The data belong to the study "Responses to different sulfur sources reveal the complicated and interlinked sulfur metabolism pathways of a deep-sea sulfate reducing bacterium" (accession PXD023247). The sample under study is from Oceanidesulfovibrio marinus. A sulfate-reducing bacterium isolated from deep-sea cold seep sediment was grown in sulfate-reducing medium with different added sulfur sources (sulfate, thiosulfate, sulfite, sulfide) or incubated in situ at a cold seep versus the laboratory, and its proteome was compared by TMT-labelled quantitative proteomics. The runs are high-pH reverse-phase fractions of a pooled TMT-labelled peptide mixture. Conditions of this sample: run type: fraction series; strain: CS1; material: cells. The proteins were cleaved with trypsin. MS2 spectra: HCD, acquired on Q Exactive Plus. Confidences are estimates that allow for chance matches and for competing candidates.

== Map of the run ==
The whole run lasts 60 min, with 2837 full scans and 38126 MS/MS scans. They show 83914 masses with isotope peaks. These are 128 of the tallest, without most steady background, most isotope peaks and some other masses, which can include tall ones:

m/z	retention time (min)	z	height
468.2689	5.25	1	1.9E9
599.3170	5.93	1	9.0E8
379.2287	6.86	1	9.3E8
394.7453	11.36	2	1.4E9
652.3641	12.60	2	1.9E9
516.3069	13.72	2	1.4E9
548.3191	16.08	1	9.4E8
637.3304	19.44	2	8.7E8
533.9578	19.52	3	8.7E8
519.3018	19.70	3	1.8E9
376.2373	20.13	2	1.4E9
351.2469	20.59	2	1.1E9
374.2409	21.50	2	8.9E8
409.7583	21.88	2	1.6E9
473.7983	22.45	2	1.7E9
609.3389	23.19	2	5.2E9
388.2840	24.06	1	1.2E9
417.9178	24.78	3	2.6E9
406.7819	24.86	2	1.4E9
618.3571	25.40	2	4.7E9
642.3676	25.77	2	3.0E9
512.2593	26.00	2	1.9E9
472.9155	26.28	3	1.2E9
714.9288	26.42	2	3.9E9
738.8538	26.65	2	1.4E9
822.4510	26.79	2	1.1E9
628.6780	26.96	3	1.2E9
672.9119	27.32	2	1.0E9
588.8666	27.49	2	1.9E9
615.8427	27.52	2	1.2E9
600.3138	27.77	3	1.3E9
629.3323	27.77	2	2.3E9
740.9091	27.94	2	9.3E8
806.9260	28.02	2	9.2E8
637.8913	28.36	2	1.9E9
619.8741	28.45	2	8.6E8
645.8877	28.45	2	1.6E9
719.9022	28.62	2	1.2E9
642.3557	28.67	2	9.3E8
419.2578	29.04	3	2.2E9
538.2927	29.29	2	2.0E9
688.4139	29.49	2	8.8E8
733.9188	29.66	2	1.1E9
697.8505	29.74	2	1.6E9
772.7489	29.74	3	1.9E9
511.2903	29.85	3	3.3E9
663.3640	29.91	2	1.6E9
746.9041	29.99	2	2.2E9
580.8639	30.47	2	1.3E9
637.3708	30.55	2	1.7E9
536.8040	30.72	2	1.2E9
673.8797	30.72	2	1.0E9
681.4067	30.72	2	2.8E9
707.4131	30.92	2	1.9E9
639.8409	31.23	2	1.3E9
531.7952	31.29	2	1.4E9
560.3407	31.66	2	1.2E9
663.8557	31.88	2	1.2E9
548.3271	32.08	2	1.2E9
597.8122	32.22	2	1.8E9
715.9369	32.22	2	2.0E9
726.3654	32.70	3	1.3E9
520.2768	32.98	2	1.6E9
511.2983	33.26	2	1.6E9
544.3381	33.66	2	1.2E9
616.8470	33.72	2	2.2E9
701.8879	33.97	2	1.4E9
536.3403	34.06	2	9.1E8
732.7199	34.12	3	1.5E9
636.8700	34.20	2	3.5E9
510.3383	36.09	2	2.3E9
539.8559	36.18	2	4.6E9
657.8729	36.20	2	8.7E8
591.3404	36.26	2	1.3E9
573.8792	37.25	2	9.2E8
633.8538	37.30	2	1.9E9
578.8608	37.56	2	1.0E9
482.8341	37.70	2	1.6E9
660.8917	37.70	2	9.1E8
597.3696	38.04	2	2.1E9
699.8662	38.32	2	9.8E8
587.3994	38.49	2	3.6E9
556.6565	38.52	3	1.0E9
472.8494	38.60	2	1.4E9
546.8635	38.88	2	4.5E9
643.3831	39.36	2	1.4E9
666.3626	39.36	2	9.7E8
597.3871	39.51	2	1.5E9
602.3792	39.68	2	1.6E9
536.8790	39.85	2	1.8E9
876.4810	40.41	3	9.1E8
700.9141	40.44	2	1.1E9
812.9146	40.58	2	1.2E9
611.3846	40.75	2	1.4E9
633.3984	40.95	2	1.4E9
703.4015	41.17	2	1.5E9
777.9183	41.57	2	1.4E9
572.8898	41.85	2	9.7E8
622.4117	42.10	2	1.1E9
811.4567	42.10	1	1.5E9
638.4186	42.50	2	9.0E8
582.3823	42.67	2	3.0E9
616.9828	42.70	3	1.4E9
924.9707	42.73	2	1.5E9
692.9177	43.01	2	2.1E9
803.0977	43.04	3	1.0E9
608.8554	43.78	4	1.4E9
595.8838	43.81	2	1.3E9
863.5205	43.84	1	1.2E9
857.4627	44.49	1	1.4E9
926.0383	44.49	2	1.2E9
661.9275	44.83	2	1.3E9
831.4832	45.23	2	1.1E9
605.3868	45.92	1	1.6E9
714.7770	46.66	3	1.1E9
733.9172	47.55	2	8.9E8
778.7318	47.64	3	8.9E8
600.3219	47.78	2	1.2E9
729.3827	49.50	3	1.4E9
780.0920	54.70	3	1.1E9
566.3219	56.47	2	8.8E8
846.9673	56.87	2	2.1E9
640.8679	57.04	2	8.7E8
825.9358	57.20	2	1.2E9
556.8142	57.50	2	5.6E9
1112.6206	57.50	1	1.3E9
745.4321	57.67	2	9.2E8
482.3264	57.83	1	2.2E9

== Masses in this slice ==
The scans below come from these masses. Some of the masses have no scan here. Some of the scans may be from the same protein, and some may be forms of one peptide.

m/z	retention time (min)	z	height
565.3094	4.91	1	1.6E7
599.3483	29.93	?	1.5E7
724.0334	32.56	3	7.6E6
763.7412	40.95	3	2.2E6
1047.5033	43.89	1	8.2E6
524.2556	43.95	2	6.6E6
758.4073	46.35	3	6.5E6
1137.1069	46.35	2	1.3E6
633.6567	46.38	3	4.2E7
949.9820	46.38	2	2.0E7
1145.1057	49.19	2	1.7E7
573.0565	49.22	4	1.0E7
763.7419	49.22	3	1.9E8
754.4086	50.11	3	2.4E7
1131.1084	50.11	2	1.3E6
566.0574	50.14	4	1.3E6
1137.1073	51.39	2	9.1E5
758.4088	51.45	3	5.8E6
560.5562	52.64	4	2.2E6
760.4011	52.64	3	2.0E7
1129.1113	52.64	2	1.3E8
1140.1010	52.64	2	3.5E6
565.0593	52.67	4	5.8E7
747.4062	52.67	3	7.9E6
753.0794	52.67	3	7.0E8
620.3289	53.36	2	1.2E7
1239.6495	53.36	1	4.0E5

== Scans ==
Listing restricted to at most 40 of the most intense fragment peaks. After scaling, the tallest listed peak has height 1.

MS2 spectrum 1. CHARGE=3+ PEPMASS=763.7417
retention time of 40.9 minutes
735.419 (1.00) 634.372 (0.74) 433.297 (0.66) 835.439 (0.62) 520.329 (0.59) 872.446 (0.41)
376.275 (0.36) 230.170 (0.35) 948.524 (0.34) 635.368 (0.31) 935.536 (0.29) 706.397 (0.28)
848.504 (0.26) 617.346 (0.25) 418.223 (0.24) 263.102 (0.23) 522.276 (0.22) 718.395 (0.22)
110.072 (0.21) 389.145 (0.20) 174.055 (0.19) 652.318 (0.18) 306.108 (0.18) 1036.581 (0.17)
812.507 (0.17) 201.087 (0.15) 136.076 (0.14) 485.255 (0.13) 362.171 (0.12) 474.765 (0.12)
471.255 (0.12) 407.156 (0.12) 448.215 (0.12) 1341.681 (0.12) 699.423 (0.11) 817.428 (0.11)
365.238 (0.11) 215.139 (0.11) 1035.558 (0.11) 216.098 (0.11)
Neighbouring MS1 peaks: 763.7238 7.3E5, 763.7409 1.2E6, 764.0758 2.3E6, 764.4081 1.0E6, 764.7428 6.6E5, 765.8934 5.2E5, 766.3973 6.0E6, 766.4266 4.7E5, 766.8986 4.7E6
Annotation:
y1 +K(tmt): 376.275
y2 +G: 433.297
y3 +S: 520.329
y4 +N: 634.372
y5 +T: 735.419
y6 +L: 848.504
y7 +S: 935.536
y8 +T: 1036.581
y10 +SW(diox): 1341.681
b2 +(tmt)-EY: 522.276
b4 +LA: 706.397
b5 +E: 835.439
b6 +I: 948.524
b7 +S: 1035.558
y5-NH3: 718.395
b3-H2O: 617.346
b5-H2O: 817.428
internal-AE: 201.087
internal-LT: 215.139
internal-TN: 216.098
internal-SW(diox): 306.108
internal-SW(diox)T-H2O: 389.145
internal-SW(diox)T: 407.156
imm(Y): 136.076
intact tag: 230.170
Potential peptides: {"(tmt)-EYLAEISW(diox)TSLTNSGK(tmt)": "90%"}
Protein: DUF4198 domain-containing protein (DQK91_18590, A0A6P1ZCS2)

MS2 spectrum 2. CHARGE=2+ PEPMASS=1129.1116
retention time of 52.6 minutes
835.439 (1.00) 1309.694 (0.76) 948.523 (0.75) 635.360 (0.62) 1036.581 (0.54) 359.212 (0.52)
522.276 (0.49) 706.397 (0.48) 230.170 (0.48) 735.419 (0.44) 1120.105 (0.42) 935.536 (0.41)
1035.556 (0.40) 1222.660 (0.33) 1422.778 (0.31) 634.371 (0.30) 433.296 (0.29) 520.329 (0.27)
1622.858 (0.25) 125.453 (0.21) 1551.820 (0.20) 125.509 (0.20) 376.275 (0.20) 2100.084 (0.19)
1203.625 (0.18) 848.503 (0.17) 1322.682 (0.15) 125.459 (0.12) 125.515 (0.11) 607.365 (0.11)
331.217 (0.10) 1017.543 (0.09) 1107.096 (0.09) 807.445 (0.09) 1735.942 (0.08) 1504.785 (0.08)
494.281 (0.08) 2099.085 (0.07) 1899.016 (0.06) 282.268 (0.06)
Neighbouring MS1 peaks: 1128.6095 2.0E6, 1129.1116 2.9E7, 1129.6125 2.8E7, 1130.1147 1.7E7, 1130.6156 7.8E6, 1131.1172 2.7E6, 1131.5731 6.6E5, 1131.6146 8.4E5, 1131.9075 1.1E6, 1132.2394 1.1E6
Against scan 1, this peptide measures about 31.99 Da lighter. Shared peaks include that scan's y1, y2, y3, y4, y5, y6, y7 and y8. Shifted by that mass: that scan's y10 to 1309.694.
Annotation:
y1 +K(tmt): 376.275
y2 +G: 433.296
y3 +S: 520.329
y4 +N: 634.371
y5 +T: 735.419
y6 +L: 848.503
y7 +S: 935.536
y8 +T: 1036.581
y9 +W: 1222.660
y10 +S: 1309.694
y11 +I: 1422.778
y12 +E: 1551.820
y13 +A: 1622.858
y14 +L: 1735.942
y15 +Y: 1899.016
b1 +(tmt)-E: 359.212
b2 +Y: 522.276
b3 +L: 635.360
b4 +A: 706.397
b5 +E: 835.439
b6 +I: 948.523
b7 +S: 1035.556
b9 +WT: 1322.682
b7-H2O: 1017.543
b8-H2O: 1203.625
b11-H2O: 1504.785
a1: 331.217
a2: 494.281
a3: 607.365
a5: 807.445
precursor-H2O++: 1120.105
intact tag: 230.170
Potential peptides: {"(tmt)-EYLAEISWTSLTNSGK(tmt)": "99%"}
Protein: DUF4198 domain-containing protein (DQK91_18590, A0A6P1ZCS2)

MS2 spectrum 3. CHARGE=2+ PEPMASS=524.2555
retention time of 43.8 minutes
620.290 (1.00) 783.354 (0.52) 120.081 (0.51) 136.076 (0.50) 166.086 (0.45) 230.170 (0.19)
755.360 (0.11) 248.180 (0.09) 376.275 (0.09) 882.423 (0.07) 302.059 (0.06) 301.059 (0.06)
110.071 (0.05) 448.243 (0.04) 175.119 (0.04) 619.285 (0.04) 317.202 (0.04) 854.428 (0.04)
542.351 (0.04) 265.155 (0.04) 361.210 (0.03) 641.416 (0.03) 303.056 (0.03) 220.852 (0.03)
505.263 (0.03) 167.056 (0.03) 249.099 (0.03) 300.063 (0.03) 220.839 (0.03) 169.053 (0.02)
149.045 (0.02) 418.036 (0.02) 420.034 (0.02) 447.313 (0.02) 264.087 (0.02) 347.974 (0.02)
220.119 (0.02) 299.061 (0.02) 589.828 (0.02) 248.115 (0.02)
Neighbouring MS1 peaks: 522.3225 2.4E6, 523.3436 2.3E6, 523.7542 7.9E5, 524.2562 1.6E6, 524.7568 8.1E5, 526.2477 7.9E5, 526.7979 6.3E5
Annotation:
y1 +F: 166.086
y2 +V: 265.155
b1 +(tmt)-S: 317.202
b2 +M: 448.243
b3 +G: 505.263
b4 +D: 620.290
b5 +Y: 783.354
b6 +V: 882.423
a5: 755.360
a6: 854.428
imm(F): 120.081
imm(Y): 136.076
intact tag: 230.170
Potential peptides: {"(tmt)-SMGDYVF": "98%"}
Protein: DUF4198 domain-containing protein (DQK91_18590, A0A6P1ZCS2)

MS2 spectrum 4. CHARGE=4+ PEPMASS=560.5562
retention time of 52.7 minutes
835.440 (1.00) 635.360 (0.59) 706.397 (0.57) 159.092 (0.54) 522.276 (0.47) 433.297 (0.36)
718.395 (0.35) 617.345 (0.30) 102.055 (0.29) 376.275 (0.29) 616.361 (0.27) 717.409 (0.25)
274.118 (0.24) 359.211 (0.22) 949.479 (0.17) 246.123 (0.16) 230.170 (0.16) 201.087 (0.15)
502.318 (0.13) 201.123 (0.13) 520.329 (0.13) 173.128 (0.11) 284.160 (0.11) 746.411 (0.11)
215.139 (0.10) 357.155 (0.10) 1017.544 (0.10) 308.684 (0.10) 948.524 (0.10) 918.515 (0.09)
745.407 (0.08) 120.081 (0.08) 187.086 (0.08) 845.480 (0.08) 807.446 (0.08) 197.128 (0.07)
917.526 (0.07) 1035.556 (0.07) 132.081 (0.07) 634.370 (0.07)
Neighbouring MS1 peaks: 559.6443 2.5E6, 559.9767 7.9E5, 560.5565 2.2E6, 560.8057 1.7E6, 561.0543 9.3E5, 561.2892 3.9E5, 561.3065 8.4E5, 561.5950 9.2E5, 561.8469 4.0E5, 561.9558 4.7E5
Annotation: no ion series assigned
Potential peptides: unassigned

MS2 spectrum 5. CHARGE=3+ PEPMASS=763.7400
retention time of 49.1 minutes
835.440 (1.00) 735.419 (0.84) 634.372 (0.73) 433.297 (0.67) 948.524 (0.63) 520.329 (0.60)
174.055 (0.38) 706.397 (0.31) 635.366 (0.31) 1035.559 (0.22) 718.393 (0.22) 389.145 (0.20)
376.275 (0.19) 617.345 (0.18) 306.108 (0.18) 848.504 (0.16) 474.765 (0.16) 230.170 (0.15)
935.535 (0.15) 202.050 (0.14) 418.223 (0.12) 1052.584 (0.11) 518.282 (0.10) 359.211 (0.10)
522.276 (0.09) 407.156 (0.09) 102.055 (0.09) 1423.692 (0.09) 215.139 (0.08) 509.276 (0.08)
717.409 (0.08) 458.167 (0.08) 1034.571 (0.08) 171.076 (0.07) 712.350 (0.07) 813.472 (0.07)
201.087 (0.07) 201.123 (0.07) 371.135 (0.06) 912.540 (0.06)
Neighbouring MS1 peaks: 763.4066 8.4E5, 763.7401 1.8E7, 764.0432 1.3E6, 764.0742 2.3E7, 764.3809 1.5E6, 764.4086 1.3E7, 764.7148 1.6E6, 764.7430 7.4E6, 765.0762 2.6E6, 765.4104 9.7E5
Same precursor as scan 1, but 8 min later. The peaks in common include scan 1's b7, y1, y2, y3, y4, y5, y6 and y7.
Annotation:
y1 +K(tmt): 376.275
y2 +G: 433.297
y3 +S: 520.329
y4 +N: 634.372
y5 +T: 735.419
y6 +L: 848.504
y7 +S: 935.535
b1 +(tmt)-E: 359.211
b2 +Y: 522.276
b3 +L: 635.366
b4 +A: 706.397
b5 +E: 835.440
b6 +I: 948.524
b7 +S: 1035.559
y5-H2O: 717.409
y5-NH3: 718.393
b3-H2O: 617.345
b10-H2O: 1423.692
internal-AE: 201.087
internal-IS: 201.123
internal-LT: 215.139
internal-SW(diox): 306.108
internal-SW(diox)T-H2O: 389.145
internal-SW(diox)T: 407.156
imm(E): 102.055
intact tag: 230.170
Potential peptides: {"(tmt)-EYLAEISW(diox)TSLTNSGK(tmt)": "90%"}
Protein: DUF4198 domain-containing protein (DQK91_18590, A0A6P1ZCS2)

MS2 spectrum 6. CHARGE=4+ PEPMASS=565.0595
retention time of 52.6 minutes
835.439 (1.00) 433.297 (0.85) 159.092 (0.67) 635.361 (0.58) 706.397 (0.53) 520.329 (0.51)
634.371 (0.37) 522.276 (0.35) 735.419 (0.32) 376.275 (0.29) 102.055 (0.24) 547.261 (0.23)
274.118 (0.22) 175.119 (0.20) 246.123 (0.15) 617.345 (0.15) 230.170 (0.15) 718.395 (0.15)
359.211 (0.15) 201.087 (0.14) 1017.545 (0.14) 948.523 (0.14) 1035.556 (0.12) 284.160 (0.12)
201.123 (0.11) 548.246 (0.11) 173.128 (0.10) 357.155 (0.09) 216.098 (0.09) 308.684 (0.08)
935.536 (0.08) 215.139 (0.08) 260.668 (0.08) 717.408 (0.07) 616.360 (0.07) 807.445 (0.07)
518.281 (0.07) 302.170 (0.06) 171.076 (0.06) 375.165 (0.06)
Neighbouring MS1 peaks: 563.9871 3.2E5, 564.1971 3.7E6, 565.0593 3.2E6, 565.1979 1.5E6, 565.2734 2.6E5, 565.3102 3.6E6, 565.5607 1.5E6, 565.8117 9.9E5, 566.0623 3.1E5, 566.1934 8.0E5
Same neutral mass as scan 2, in a different charge state and at about the same time. The peaks in common include that scan's b6, b7, y1, y2, y3, y4, y5 and y7.
Annotation:
y1 +K(tmt): 376.275
y2 +G: 433.297
y3 +S: 520.329
y3++: 260.668
y4 +N: 634.371
y5 +T: 735.419
y7 +SL: 935.536
b1 +(tmt)-E: 359.211
b2 +Y: 522.276
b3 +L: 635.361
b4 +A: 706.397
b5 +E: 835.439
b6 +I: 948.523
b7 +S: 1035.556
y4-H2O: 616.360
y4-H2O++: 308.684
y5-H2O: 717.408
y5-NH3: 718.395
b3-H2O: 617.345
b7-H2O: 1017.545
a5: 807.445
internal-IS-CO: 173.128
internal-AE: 201.087
internal-IS: 201.123
internal-LT: 215.139
internal-TN: 216.098
internal-SW-CO: 246.123
internal-SW: 274.118
internal-TSL-H2O: 284.160
internal-TSL: 302.170
internal-SWT-H2O: 357.155
internal-SWT: 375.165
imm(E): 102.055
imm(W): 159.092
intact tag: 230.170
Potential peptides: {"(tmt)-EYLAEISWTSLTNSGK(tmt)": "99%"}
Protein: DUF4198 domain-containing protein (DQK91_18590, A0A6P1ZCS2)

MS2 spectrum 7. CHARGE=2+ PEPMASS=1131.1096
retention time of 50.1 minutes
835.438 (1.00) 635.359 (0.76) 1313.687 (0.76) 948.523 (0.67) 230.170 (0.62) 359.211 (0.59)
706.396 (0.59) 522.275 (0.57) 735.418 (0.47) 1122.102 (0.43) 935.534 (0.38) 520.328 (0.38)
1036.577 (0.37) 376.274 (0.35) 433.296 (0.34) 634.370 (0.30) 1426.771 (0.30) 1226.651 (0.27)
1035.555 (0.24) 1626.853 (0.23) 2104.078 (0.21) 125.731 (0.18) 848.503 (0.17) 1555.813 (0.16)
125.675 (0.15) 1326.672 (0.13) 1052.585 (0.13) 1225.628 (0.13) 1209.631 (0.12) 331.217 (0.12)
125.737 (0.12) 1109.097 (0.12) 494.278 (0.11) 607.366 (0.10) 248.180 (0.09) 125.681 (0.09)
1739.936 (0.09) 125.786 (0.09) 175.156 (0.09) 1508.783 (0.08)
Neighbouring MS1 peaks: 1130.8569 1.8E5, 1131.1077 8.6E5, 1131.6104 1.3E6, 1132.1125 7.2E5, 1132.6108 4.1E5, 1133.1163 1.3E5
Against scan 6, this peptide measures about 4.00 Da heavier. The peaks in common include scan 6's b6, b7, y1, y2, y3, y4, y5 and y7.
Annotation:
y1 +K(tmt): 376.274
y2 +G: 433.296
y3 +S: 520.328
y4 +N: 634.370
y5 +T: 735.418
y6 +L: 848.503
y7 +S: 935.534
y8 +T: 1036.577
y9 +W(kyn): 1226.651
y10 +S: 1313.687
y11 +I: 1426.771
y12 +E: 1555.813
y13 +A: 1626.853
y14 +L: 1739.936
b1 +(tmt)-E: 359.211
b2 +Y: 522.275
b3 +L: 635.359
b4 +A: 706.396
b5 +E: 835.438
b6 +I: 948.523
b7 +S: 1035.555
b8 +W(kyn): 1225.628
b9 +T: 1326.672
y9-NH3: 1209.631
b11-H2O: 1508.783
a1: 331.217
a2: 494.278
a3: 607.366
precursor-H2O++: 1122.102
intact tag: 230.170
Potential peptides: {"(tmt)-EYLAEISW(kyn)TSLTNSGK(tmt)": "90%"}
Protein: DUF4198 domain-containing protein (DQK91_18590, A0A6P1ZCS2)

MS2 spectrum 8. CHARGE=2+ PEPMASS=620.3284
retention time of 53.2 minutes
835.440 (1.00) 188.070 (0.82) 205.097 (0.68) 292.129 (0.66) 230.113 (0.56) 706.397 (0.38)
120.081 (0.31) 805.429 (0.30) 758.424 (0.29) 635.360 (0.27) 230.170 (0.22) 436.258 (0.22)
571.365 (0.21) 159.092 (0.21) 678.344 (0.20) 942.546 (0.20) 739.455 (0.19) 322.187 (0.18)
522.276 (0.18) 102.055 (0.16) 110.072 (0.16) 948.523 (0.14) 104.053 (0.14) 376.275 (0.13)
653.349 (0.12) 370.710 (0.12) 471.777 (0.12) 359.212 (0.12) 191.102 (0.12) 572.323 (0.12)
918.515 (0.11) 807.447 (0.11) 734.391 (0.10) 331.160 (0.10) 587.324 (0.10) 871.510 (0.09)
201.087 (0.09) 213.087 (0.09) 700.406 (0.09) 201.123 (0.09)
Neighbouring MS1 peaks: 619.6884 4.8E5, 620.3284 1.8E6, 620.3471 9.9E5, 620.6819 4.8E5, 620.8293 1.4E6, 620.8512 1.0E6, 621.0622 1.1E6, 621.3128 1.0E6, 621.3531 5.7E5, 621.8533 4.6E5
Compared with scan 2, this peptide measures about 1017.57 Da lighter. Recurring here: that scan's b1, b2, b3, b4, b5 and b6. Shifted by that mass: scan 2's y9 to 205.097 (y1 here), y10 to 292.129 (y2 here).
Annotation:
y1 +W: 205.097
y2 +S: 292.129
b1 +(tmt)-E: 359.212
b2 +Y: 522.276
b3 +L: 635.360
b4 +A: 706.397
b5 +E: 835.440
b6 +I: 948.523
a5: 807.447
imm(E): 102.055
imm(W): 159.092
intact tag: 230.170
Potential peptides: {"(tmt)-EYLAEISW": "99%"}
Protein: DUF4198 domain-containing protein (DQK91_18590, A0A6P1ZCS2)

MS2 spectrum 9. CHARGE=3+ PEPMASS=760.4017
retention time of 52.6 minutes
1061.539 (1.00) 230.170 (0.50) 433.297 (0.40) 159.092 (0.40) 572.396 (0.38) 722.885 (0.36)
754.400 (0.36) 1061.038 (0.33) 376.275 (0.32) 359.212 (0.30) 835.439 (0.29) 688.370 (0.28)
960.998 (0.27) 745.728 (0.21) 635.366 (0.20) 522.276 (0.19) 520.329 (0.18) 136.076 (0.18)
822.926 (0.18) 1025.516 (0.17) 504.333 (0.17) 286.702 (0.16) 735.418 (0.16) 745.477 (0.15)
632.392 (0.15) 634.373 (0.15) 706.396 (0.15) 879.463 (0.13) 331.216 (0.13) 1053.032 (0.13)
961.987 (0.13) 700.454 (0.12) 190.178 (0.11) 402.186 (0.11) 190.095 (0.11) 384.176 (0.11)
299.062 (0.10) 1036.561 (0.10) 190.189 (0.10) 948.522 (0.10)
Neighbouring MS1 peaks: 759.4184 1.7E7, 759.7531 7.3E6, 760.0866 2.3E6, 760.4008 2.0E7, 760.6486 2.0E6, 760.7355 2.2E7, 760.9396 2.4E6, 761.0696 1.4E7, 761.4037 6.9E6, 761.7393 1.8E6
Annotation: no ion series assigned
Potential peptides: none found

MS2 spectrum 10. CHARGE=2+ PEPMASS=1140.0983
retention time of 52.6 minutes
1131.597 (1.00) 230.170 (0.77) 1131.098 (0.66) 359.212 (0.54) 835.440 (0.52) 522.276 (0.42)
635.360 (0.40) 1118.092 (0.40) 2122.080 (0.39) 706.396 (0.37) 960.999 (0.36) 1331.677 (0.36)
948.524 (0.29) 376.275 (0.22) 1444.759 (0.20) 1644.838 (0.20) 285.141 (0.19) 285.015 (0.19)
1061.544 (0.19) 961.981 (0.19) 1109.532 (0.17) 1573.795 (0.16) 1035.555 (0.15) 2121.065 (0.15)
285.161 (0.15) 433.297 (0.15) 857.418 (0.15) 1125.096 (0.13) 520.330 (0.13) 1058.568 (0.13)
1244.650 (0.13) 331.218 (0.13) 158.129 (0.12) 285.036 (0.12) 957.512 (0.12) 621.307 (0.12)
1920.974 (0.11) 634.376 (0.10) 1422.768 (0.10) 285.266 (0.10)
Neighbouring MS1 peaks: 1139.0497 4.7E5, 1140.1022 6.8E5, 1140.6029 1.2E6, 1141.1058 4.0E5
Annotation: no ion series assigned
Potential peptides: not identified

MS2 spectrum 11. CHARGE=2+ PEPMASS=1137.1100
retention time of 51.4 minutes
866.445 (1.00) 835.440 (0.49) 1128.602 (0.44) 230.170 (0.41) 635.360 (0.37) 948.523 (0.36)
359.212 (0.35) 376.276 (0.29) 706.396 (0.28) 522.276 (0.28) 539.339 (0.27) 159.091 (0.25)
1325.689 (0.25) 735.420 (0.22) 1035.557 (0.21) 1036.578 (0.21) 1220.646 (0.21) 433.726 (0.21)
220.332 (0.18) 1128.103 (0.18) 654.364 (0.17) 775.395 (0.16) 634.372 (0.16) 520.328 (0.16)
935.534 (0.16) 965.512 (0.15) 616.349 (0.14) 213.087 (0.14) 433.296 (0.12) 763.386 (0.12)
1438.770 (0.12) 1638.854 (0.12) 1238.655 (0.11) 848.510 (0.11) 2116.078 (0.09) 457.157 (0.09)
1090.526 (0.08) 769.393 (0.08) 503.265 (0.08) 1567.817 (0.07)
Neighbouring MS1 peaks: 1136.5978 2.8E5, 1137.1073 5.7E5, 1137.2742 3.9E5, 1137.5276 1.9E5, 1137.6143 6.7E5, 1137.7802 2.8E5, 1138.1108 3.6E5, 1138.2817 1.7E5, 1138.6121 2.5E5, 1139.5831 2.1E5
Against scan 6, this peptide measures about 16.00 Da heavier. The peaks in common include that scan's b6, b7, y1, y2, y3, y4, y5 and y7.
Annotation:
y1 +K(tmt): 376.276
y2 +G: 433.296
y3 +S: 520.328
y4 +N: 634.372
y5 +T: 735.420
y6 +L: 848.510
y7 +S: 935.534
y8 +T: 1036.578
y9 +W(ox): 1238.655
y10 +S: 1325.689
y11 +I: 1438.770
y12 +E: 1567.817
y13 +A: 1638.854
b1 +(tmt)-E: 359.212
b2 +Y: 522.276
b3 +L: 635.360
b4 +A: 706.396
b5 +E: 835.440
b6 +I: 948.523
b7 +S: 1035.557
y9-H2O: 1220.646
precursor-H2O++: 1128.103
precursor-NH3++: 1128.602
imm(W): 159.091
intact tag: 230.170
Potential peptides: {"(tmt)-EYLAEISW(ox)TSLTNSGK(tmt)": "90%"}
Protein: DUF4198 domain-containing protein (DQK91_18590, A0A6P1ZCS2)

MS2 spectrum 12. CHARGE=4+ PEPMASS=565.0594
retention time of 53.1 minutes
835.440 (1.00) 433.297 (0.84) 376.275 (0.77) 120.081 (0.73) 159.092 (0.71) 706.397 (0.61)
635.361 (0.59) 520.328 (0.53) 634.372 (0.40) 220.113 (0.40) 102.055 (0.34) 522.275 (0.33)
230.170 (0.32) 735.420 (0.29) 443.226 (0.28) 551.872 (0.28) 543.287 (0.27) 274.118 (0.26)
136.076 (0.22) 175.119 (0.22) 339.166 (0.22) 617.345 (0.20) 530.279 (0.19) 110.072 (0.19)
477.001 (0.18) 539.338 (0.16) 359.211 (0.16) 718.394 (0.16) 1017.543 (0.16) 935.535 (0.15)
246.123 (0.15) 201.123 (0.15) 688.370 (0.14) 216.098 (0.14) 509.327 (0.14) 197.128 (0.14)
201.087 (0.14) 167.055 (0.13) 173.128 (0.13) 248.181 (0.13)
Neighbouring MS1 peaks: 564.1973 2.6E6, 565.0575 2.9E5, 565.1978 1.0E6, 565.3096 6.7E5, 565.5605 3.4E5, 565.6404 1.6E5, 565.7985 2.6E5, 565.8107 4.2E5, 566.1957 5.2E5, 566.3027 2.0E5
Same neutral mass as scan 2, in a different charge state. Shared peaks include scan 2's b4, b5, y1, y2, y3, y4, y5 and y7.
Annotation:
y1 +K(tmt): 376.275
y2 +G: 433.297
y3 +S: 520.328
y4 +N: 634.372
y5 +T: 735.420
y7 +SL: 935.535
b1 +(tmt)-E: 359.211
b2 +Y: 522.275
b3 +L: 635.361
b4 +A: 706.397
b5 +E: 835.440
y5-NH3: 718.394
b3-H2O: 617.345
b7-H2O: 1017.543
internal-IS-CO: 173.128
internal-AE: 201.087
internal-IS: 201.123
internal-TN: 216.098
internal-SW-CO: 246.123
internal-SW: 274.118
imm(E): 102.055
imm(Y): 136.076
imm(W): 159.092
intact tag: 230.170
Potential peptides: {"(tmt)-EYLAEISWTSLTNSGK(tmt)": "99%"}
Protein: DUF4198 domain-containing protein (DQK91_18590, A0A6P1ZCS2)

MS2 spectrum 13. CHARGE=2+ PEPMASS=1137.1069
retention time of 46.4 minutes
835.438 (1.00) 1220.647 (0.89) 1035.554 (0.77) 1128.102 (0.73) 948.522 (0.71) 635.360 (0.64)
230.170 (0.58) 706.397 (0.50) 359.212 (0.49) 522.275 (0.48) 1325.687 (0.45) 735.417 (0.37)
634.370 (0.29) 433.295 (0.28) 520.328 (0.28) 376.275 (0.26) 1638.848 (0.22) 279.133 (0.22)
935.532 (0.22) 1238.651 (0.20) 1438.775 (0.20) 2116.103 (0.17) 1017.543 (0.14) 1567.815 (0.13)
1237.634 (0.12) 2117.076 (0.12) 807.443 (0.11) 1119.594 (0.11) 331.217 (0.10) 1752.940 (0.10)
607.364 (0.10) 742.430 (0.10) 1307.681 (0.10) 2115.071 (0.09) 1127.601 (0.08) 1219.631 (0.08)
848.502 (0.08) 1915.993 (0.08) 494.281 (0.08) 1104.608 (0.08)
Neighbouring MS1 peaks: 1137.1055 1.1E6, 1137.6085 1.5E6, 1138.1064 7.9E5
The same precursor as scan 11, but 5 min earlier. Recurring here: scan 11's y5, y6, y7, y9, y10, y11, y12 and y13.
Annotation:
y1 +K(tmt): 376.275
y2 +G: 433.295
y3 +S: 520.328
y4 +N: 634.370
y5 +T: 735.417
y6 +L: 848.502
y7 +S: 935.532
y9 +W(ox)T: 1238.651
y10 +S: 1325.687
y11 +I: 1438.775
y12 +E: 1567.815
y13 +A: 1638.848
b1 +(tmt)-E: 359.212
b2 +Y: 522.275
b3 +L: 635.360
b4 +A: 706.397
b5 +E: 835.438
b6 +I: 948.522
b7 +S: 1035.554
b8 +W(ox): 1237.634
y9-H2O: 1220.647
y10-H2O: 1307.681
b7-H2O: 1017.543
a1: 331.217
a2: 494.281
a3: 607.364
a5: 807.443
precursor-H2O++: 1128.102
intact tag: 230.170
Potential peptides: {"(tmt)-EYLAEISW(ox)TSLTNSGK(tmt)": "90%"}
Protein: DUF4198 domain-containing protein (DQK91_18590, A0A6P1ZCS2)

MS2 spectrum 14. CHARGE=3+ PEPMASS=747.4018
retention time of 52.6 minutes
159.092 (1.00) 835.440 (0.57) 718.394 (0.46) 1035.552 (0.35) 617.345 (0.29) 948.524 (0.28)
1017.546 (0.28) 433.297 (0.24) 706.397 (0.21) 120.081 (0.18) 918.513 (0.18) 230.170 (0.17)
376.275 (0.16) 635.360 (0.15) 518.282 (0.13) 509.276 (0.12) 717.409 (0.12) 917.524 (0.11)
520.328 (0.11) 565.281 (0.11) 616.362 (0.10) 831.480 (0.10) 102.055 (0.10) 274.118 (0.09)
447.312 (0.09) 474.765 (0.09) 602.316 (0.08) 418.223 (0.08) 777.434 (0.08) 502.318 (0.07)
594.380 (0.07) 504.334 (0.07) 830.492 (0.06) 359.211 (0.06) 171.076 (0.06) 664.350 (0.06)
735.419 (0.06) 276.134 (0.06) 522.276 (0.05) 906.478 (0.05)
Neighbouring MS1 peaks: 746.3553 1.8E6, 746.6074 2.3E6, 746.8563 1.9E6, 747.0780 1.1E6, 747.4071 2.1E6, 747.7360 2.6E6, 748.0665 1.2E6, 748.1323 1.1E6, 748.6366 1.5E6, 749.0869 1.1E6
Compared with scan 12, the neutral mass is about 17.02 Da lighter. Shared peaks include that scan's b1, b2, b3, b4, b5, y1, y2 and y3. Moved by the same mass: that scan's y4 to 617.345, y5 to 718.394, y7 to 918.513.
Annotation:
y1 +K(tmt): 376.275
y2 +G: 433.297
y3 +S: 520.328
y4 +N(-nh3): 617.345
y5 +T: 718.394
y6 +L: 831.480
y7 +S: 918.513
b1 +(tmt)-E: 359.211
b2 +Y: 522.276
b3 +L: 635.360
b4 +A: 706.397
b5 +E: 835.440
b6 +I: 948.524
b7 +S: 1035.552
y3-H2O: 502.318
b7-H2O: 1017.546
internal-SW: 274.118
imm(E): 102.055
imm(W): 159.092
intact tag: 230.170
Potential peptides: {"(tmt)-EYLAEISWTSLTN(-nh3)SGK(tmt)": "75%", "other": "25%"}
Protein: DUF4198 domain-containing protein (DQK91_18590, A0A6P1ZCS2), if the peptide is right

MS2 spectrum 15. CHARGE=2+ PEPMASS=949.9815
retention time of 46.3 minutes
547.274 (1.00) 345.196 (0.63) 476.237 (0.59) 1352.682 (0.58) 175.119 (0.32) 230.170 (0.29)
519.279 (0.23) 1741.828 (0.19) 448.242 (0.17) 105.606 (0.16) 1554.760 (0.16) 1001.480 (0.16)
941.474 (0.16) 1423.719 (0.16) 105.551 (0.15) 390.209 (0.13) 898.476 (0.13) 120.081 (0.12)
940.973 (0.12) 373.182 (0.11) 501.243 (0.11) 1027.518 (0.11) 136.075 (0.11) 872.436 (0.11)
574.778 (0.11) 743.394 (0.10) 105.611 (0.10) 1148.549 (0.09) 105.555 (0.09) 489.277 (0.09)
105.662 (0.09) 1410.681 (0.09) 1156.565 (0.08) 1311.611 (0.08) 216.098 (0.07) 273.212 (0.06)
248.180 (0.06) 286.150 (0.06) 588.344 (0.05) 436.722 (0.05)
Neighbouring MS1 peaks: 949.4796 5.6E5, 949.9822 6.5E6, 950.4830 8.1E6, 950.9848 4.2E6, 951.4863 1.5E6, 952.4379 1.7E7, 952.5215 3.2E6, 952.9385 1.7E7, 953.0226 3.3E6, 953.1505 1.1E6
Annotation:
y1 +R: 175.119
y3 +SQ: 390.209
y4 +V: 489.277
y5 +V: 588.344
y7 +FY: 898.476
y8 +E: 1027.518
y9 +E: 1156.565
y11 +PV: 1352.682
y12 +A: 1423.719
y13 +M: 1554.760
b1 +(tmt)-D: 345.196
b2 +M: 476.237
b3 +A: 547.274
b5 +PV: 743.394
b6 +E: 872.436
b7 +E: 1001.480
b8 +F: 1148.549
b9 +Y: 1311.611
b10 +V: 1410.681
y2-NH3: 286.150
y3-NH3: 373.182
a2: 448.242
a3: 519.279
precursor-H2O++: 940.973
precursor-NH3++: 941.474
internal-SQ: 216.098
imm(F): 120.081
imm(Y): 136.075
intact tag: 230.170
Potential peptides: {"(tmt)-DMAPVEEFYVVSQR": "99%"}
Protein: DUF4198 domain-containing protein (DQK91_18590, A0A6P1ZCS2)

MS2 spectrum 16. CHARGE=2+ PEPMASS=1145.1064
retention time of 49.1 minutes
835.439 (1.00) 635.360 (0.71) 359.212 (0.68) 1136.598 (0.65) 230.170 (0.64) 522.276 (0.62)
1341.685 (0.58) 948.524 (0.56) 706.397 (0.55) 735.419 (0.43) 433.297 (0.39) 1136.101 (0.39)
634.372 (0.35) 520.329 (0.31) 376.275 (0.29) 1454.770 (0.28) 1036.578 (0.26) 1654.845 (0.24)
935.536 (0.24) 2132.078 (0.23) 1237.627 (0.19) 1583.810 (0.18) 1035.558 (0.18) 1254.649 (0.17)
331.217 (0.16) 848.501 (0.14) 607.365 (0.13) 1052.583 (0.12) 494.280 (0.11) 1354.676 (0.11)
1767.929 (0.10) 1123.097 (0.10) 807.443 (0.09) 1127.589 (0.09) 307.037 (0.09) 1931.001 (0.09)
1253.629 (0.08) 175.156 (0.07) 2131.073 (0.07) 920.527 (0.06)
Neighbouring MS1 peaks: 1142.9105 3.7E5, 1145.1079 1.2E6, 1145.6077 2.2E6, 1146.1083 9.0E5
The same neutral mass as scan 5, in a different charge state and at about the same time. Recurring here: scan 5's b7, y1, y2, y3, y4, y5, y6 and y7.
Annotation:
y1 +K(tmt): 376.275
y2 +G: 433.297
y3 +S: 520.329
y4 +N: 634.372
y5 +T: 735.419
y6 +L: 848.501
y7 +S: 935.536
y8 +T: 1036.578
y9 +W(diox): 1254.649
y10 +S: 1341.685
y11 +I: 1454.770
y12 +E: 1583.810
y13 +A: 1654.845
y14 +L: 1767.929
y15 +Y: 1931.001
b1 +(tmt)-E: 359.212
b2 +Y: 522.276
b3 +L: 635.360
b4 +A: 706.397
b5 +E: 835.439
b6 +I: 948.524
b7 +S: 1035.558
b8 +W(diox): 1253.629
b9 +T: 1354.676
y9-NH3: 1237.627
a1: 331.217
a2: 494.280
a3: 607.365
a5: 807.443
a6: 920.527
precursor-H2O++: 1136.101
precursor-NH3++: 1136.598
intact tag: 230.170
Potential peptides: {"(tmt)-EYLAEISW(diox)TSLTNSGK(tmt)": "90%"}
Protein: DUF4198 domain-containing protein (DQK91_18590, A0A6P1ZCS2)

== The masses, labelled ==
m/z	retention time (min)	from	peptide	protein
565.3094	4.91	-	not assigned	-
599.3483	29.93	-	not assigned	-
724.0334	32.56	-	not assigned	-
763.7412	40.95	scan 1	(tmt)-EYLAEISW(diox)TSLTNSGK(tmt)	DUF4198 domain-containing protein (A0A6P1ZCS2)
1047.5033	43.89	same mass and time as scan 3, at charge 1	(tmt)-SMGDYVF	DUF4198 domain-containing protein (A0A6P1ZCS2)
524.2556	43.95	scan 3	(tmt)-SMGDYVF	DUF4198 domain-containing protein (A0A6P1ZCS2)
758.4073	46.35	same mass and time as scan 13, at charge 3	(tmt)-EYLAEISW(ox)TSLTNSGK(tmt)	DUF4198 domain-containing protein (A0A6P1ZCS2)
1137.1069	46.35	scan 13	(tmt)-EYLAEISW(ox)TSLTNSGK(tmt)	DUF4198 domain-containing protein (A0A6P1ZCS2)
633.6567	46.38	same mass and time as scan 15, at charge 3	(tmt)-DMAPVEEFYVVSQR	DUF4198 domain-containing protein (A0A6P1ZCS2)
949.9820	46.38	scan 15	(tmt)-DMAPVEEFYVVSQR	DUF4198 domain-containing protein (A0A6P1ZCS2)
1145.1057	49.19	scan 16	(tmt)-EYLAEISW(diox)TSLTNSGK(tmt)	DUF4198 domain-containing protein (A0A6P1ZCS2)
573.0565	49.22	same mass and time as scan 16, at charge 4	(tmt)-EYLAEISW(diox)TSLTNSGK(tmt)	DUF4198 domain-containing protein (A0A6P1ZCS2)
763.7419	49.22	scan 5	(tmt)-EYLAEISW(diox)TSLTNSGK(tmt)	DUF4198 domain-containing protein (A0A6P1ZCS2)
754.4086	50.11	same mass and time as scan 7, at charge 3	(tmt)-EYLAEISW(kyn)TSLTNSGK(tmt)	DUF4198 domain-containing protein (A0A6P1ZCS2)
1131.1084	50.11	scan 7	(tmt)-EYLAEISW(kyn)TSLTNSGK(tmt)	DUF4198 domain-containing protein (A0A6P1ZCS2)
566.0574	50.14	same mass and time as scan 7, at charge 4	(tmt)-EYLAEISW(kyn)TSLTNSGK(tmt)	DUF4198 domain-containing protein (A0A6P1ZCS2)
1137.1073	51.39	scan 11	(tmt)-EYLAEISW(ox)TSLTNSGK(tmt)	DUF4198 domain-containing protein (A0A6P1ZCS2)
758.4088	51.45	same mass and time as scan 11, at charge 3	(tmt)-EYLAEISW(ox)TSLTNSGK(tmt)	DUF4198 domain-containing protein (A0A6P1ZCS2)
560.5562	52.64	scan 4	not assigned	-
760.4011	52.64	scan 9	not assigned	-
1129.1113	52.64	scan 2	(tmt)-EYLAEISWTSLTNSGK(tmt)	DUF4198 domain-containing protein (A0A6P1ZCS2)
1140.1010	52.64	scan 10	not assigned	-
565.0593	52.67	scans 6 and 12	(tmt)-EYLAEISWTSLTNSGK(tmt)	DUF4198 domain-containing protein (A0A6P1ZCS2)
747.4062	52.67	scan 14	(tmt)-EYLAEISWTSLTN(-nh3)SGK(tmt) (uncertain)	DUF4198 domain-containing protein (A0A6P1ZCS2), if the peptide is right
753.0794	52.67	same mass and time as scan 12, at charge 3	(tmt)-EYLAEISWTSLTNSGK(tmt)	DUF4198 domain-containing protein (A0A6P1ZCS2)
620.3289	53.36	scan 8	(tmt)-EYLAEISW	DUF4198 domain-containing protein (A0A6P1ZCS2)
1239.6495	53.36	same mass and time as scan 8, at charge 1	(tmt)-EYLAEISW	DUF4198 domain-containing protein (A0A6P1ZCS2)

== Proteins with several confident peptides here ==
- Scans 1, 2, 3, 5, 6, 7, 8, 11, 12, 13, 15 and 16: 4 peptides of DUF4198 domain-containing protein (DQK91_18590, A0A6P1ZCS2). These scans cover residues 55-68, 81-96 and 109-115 of its 273 residues. Scan 14 may belong here too.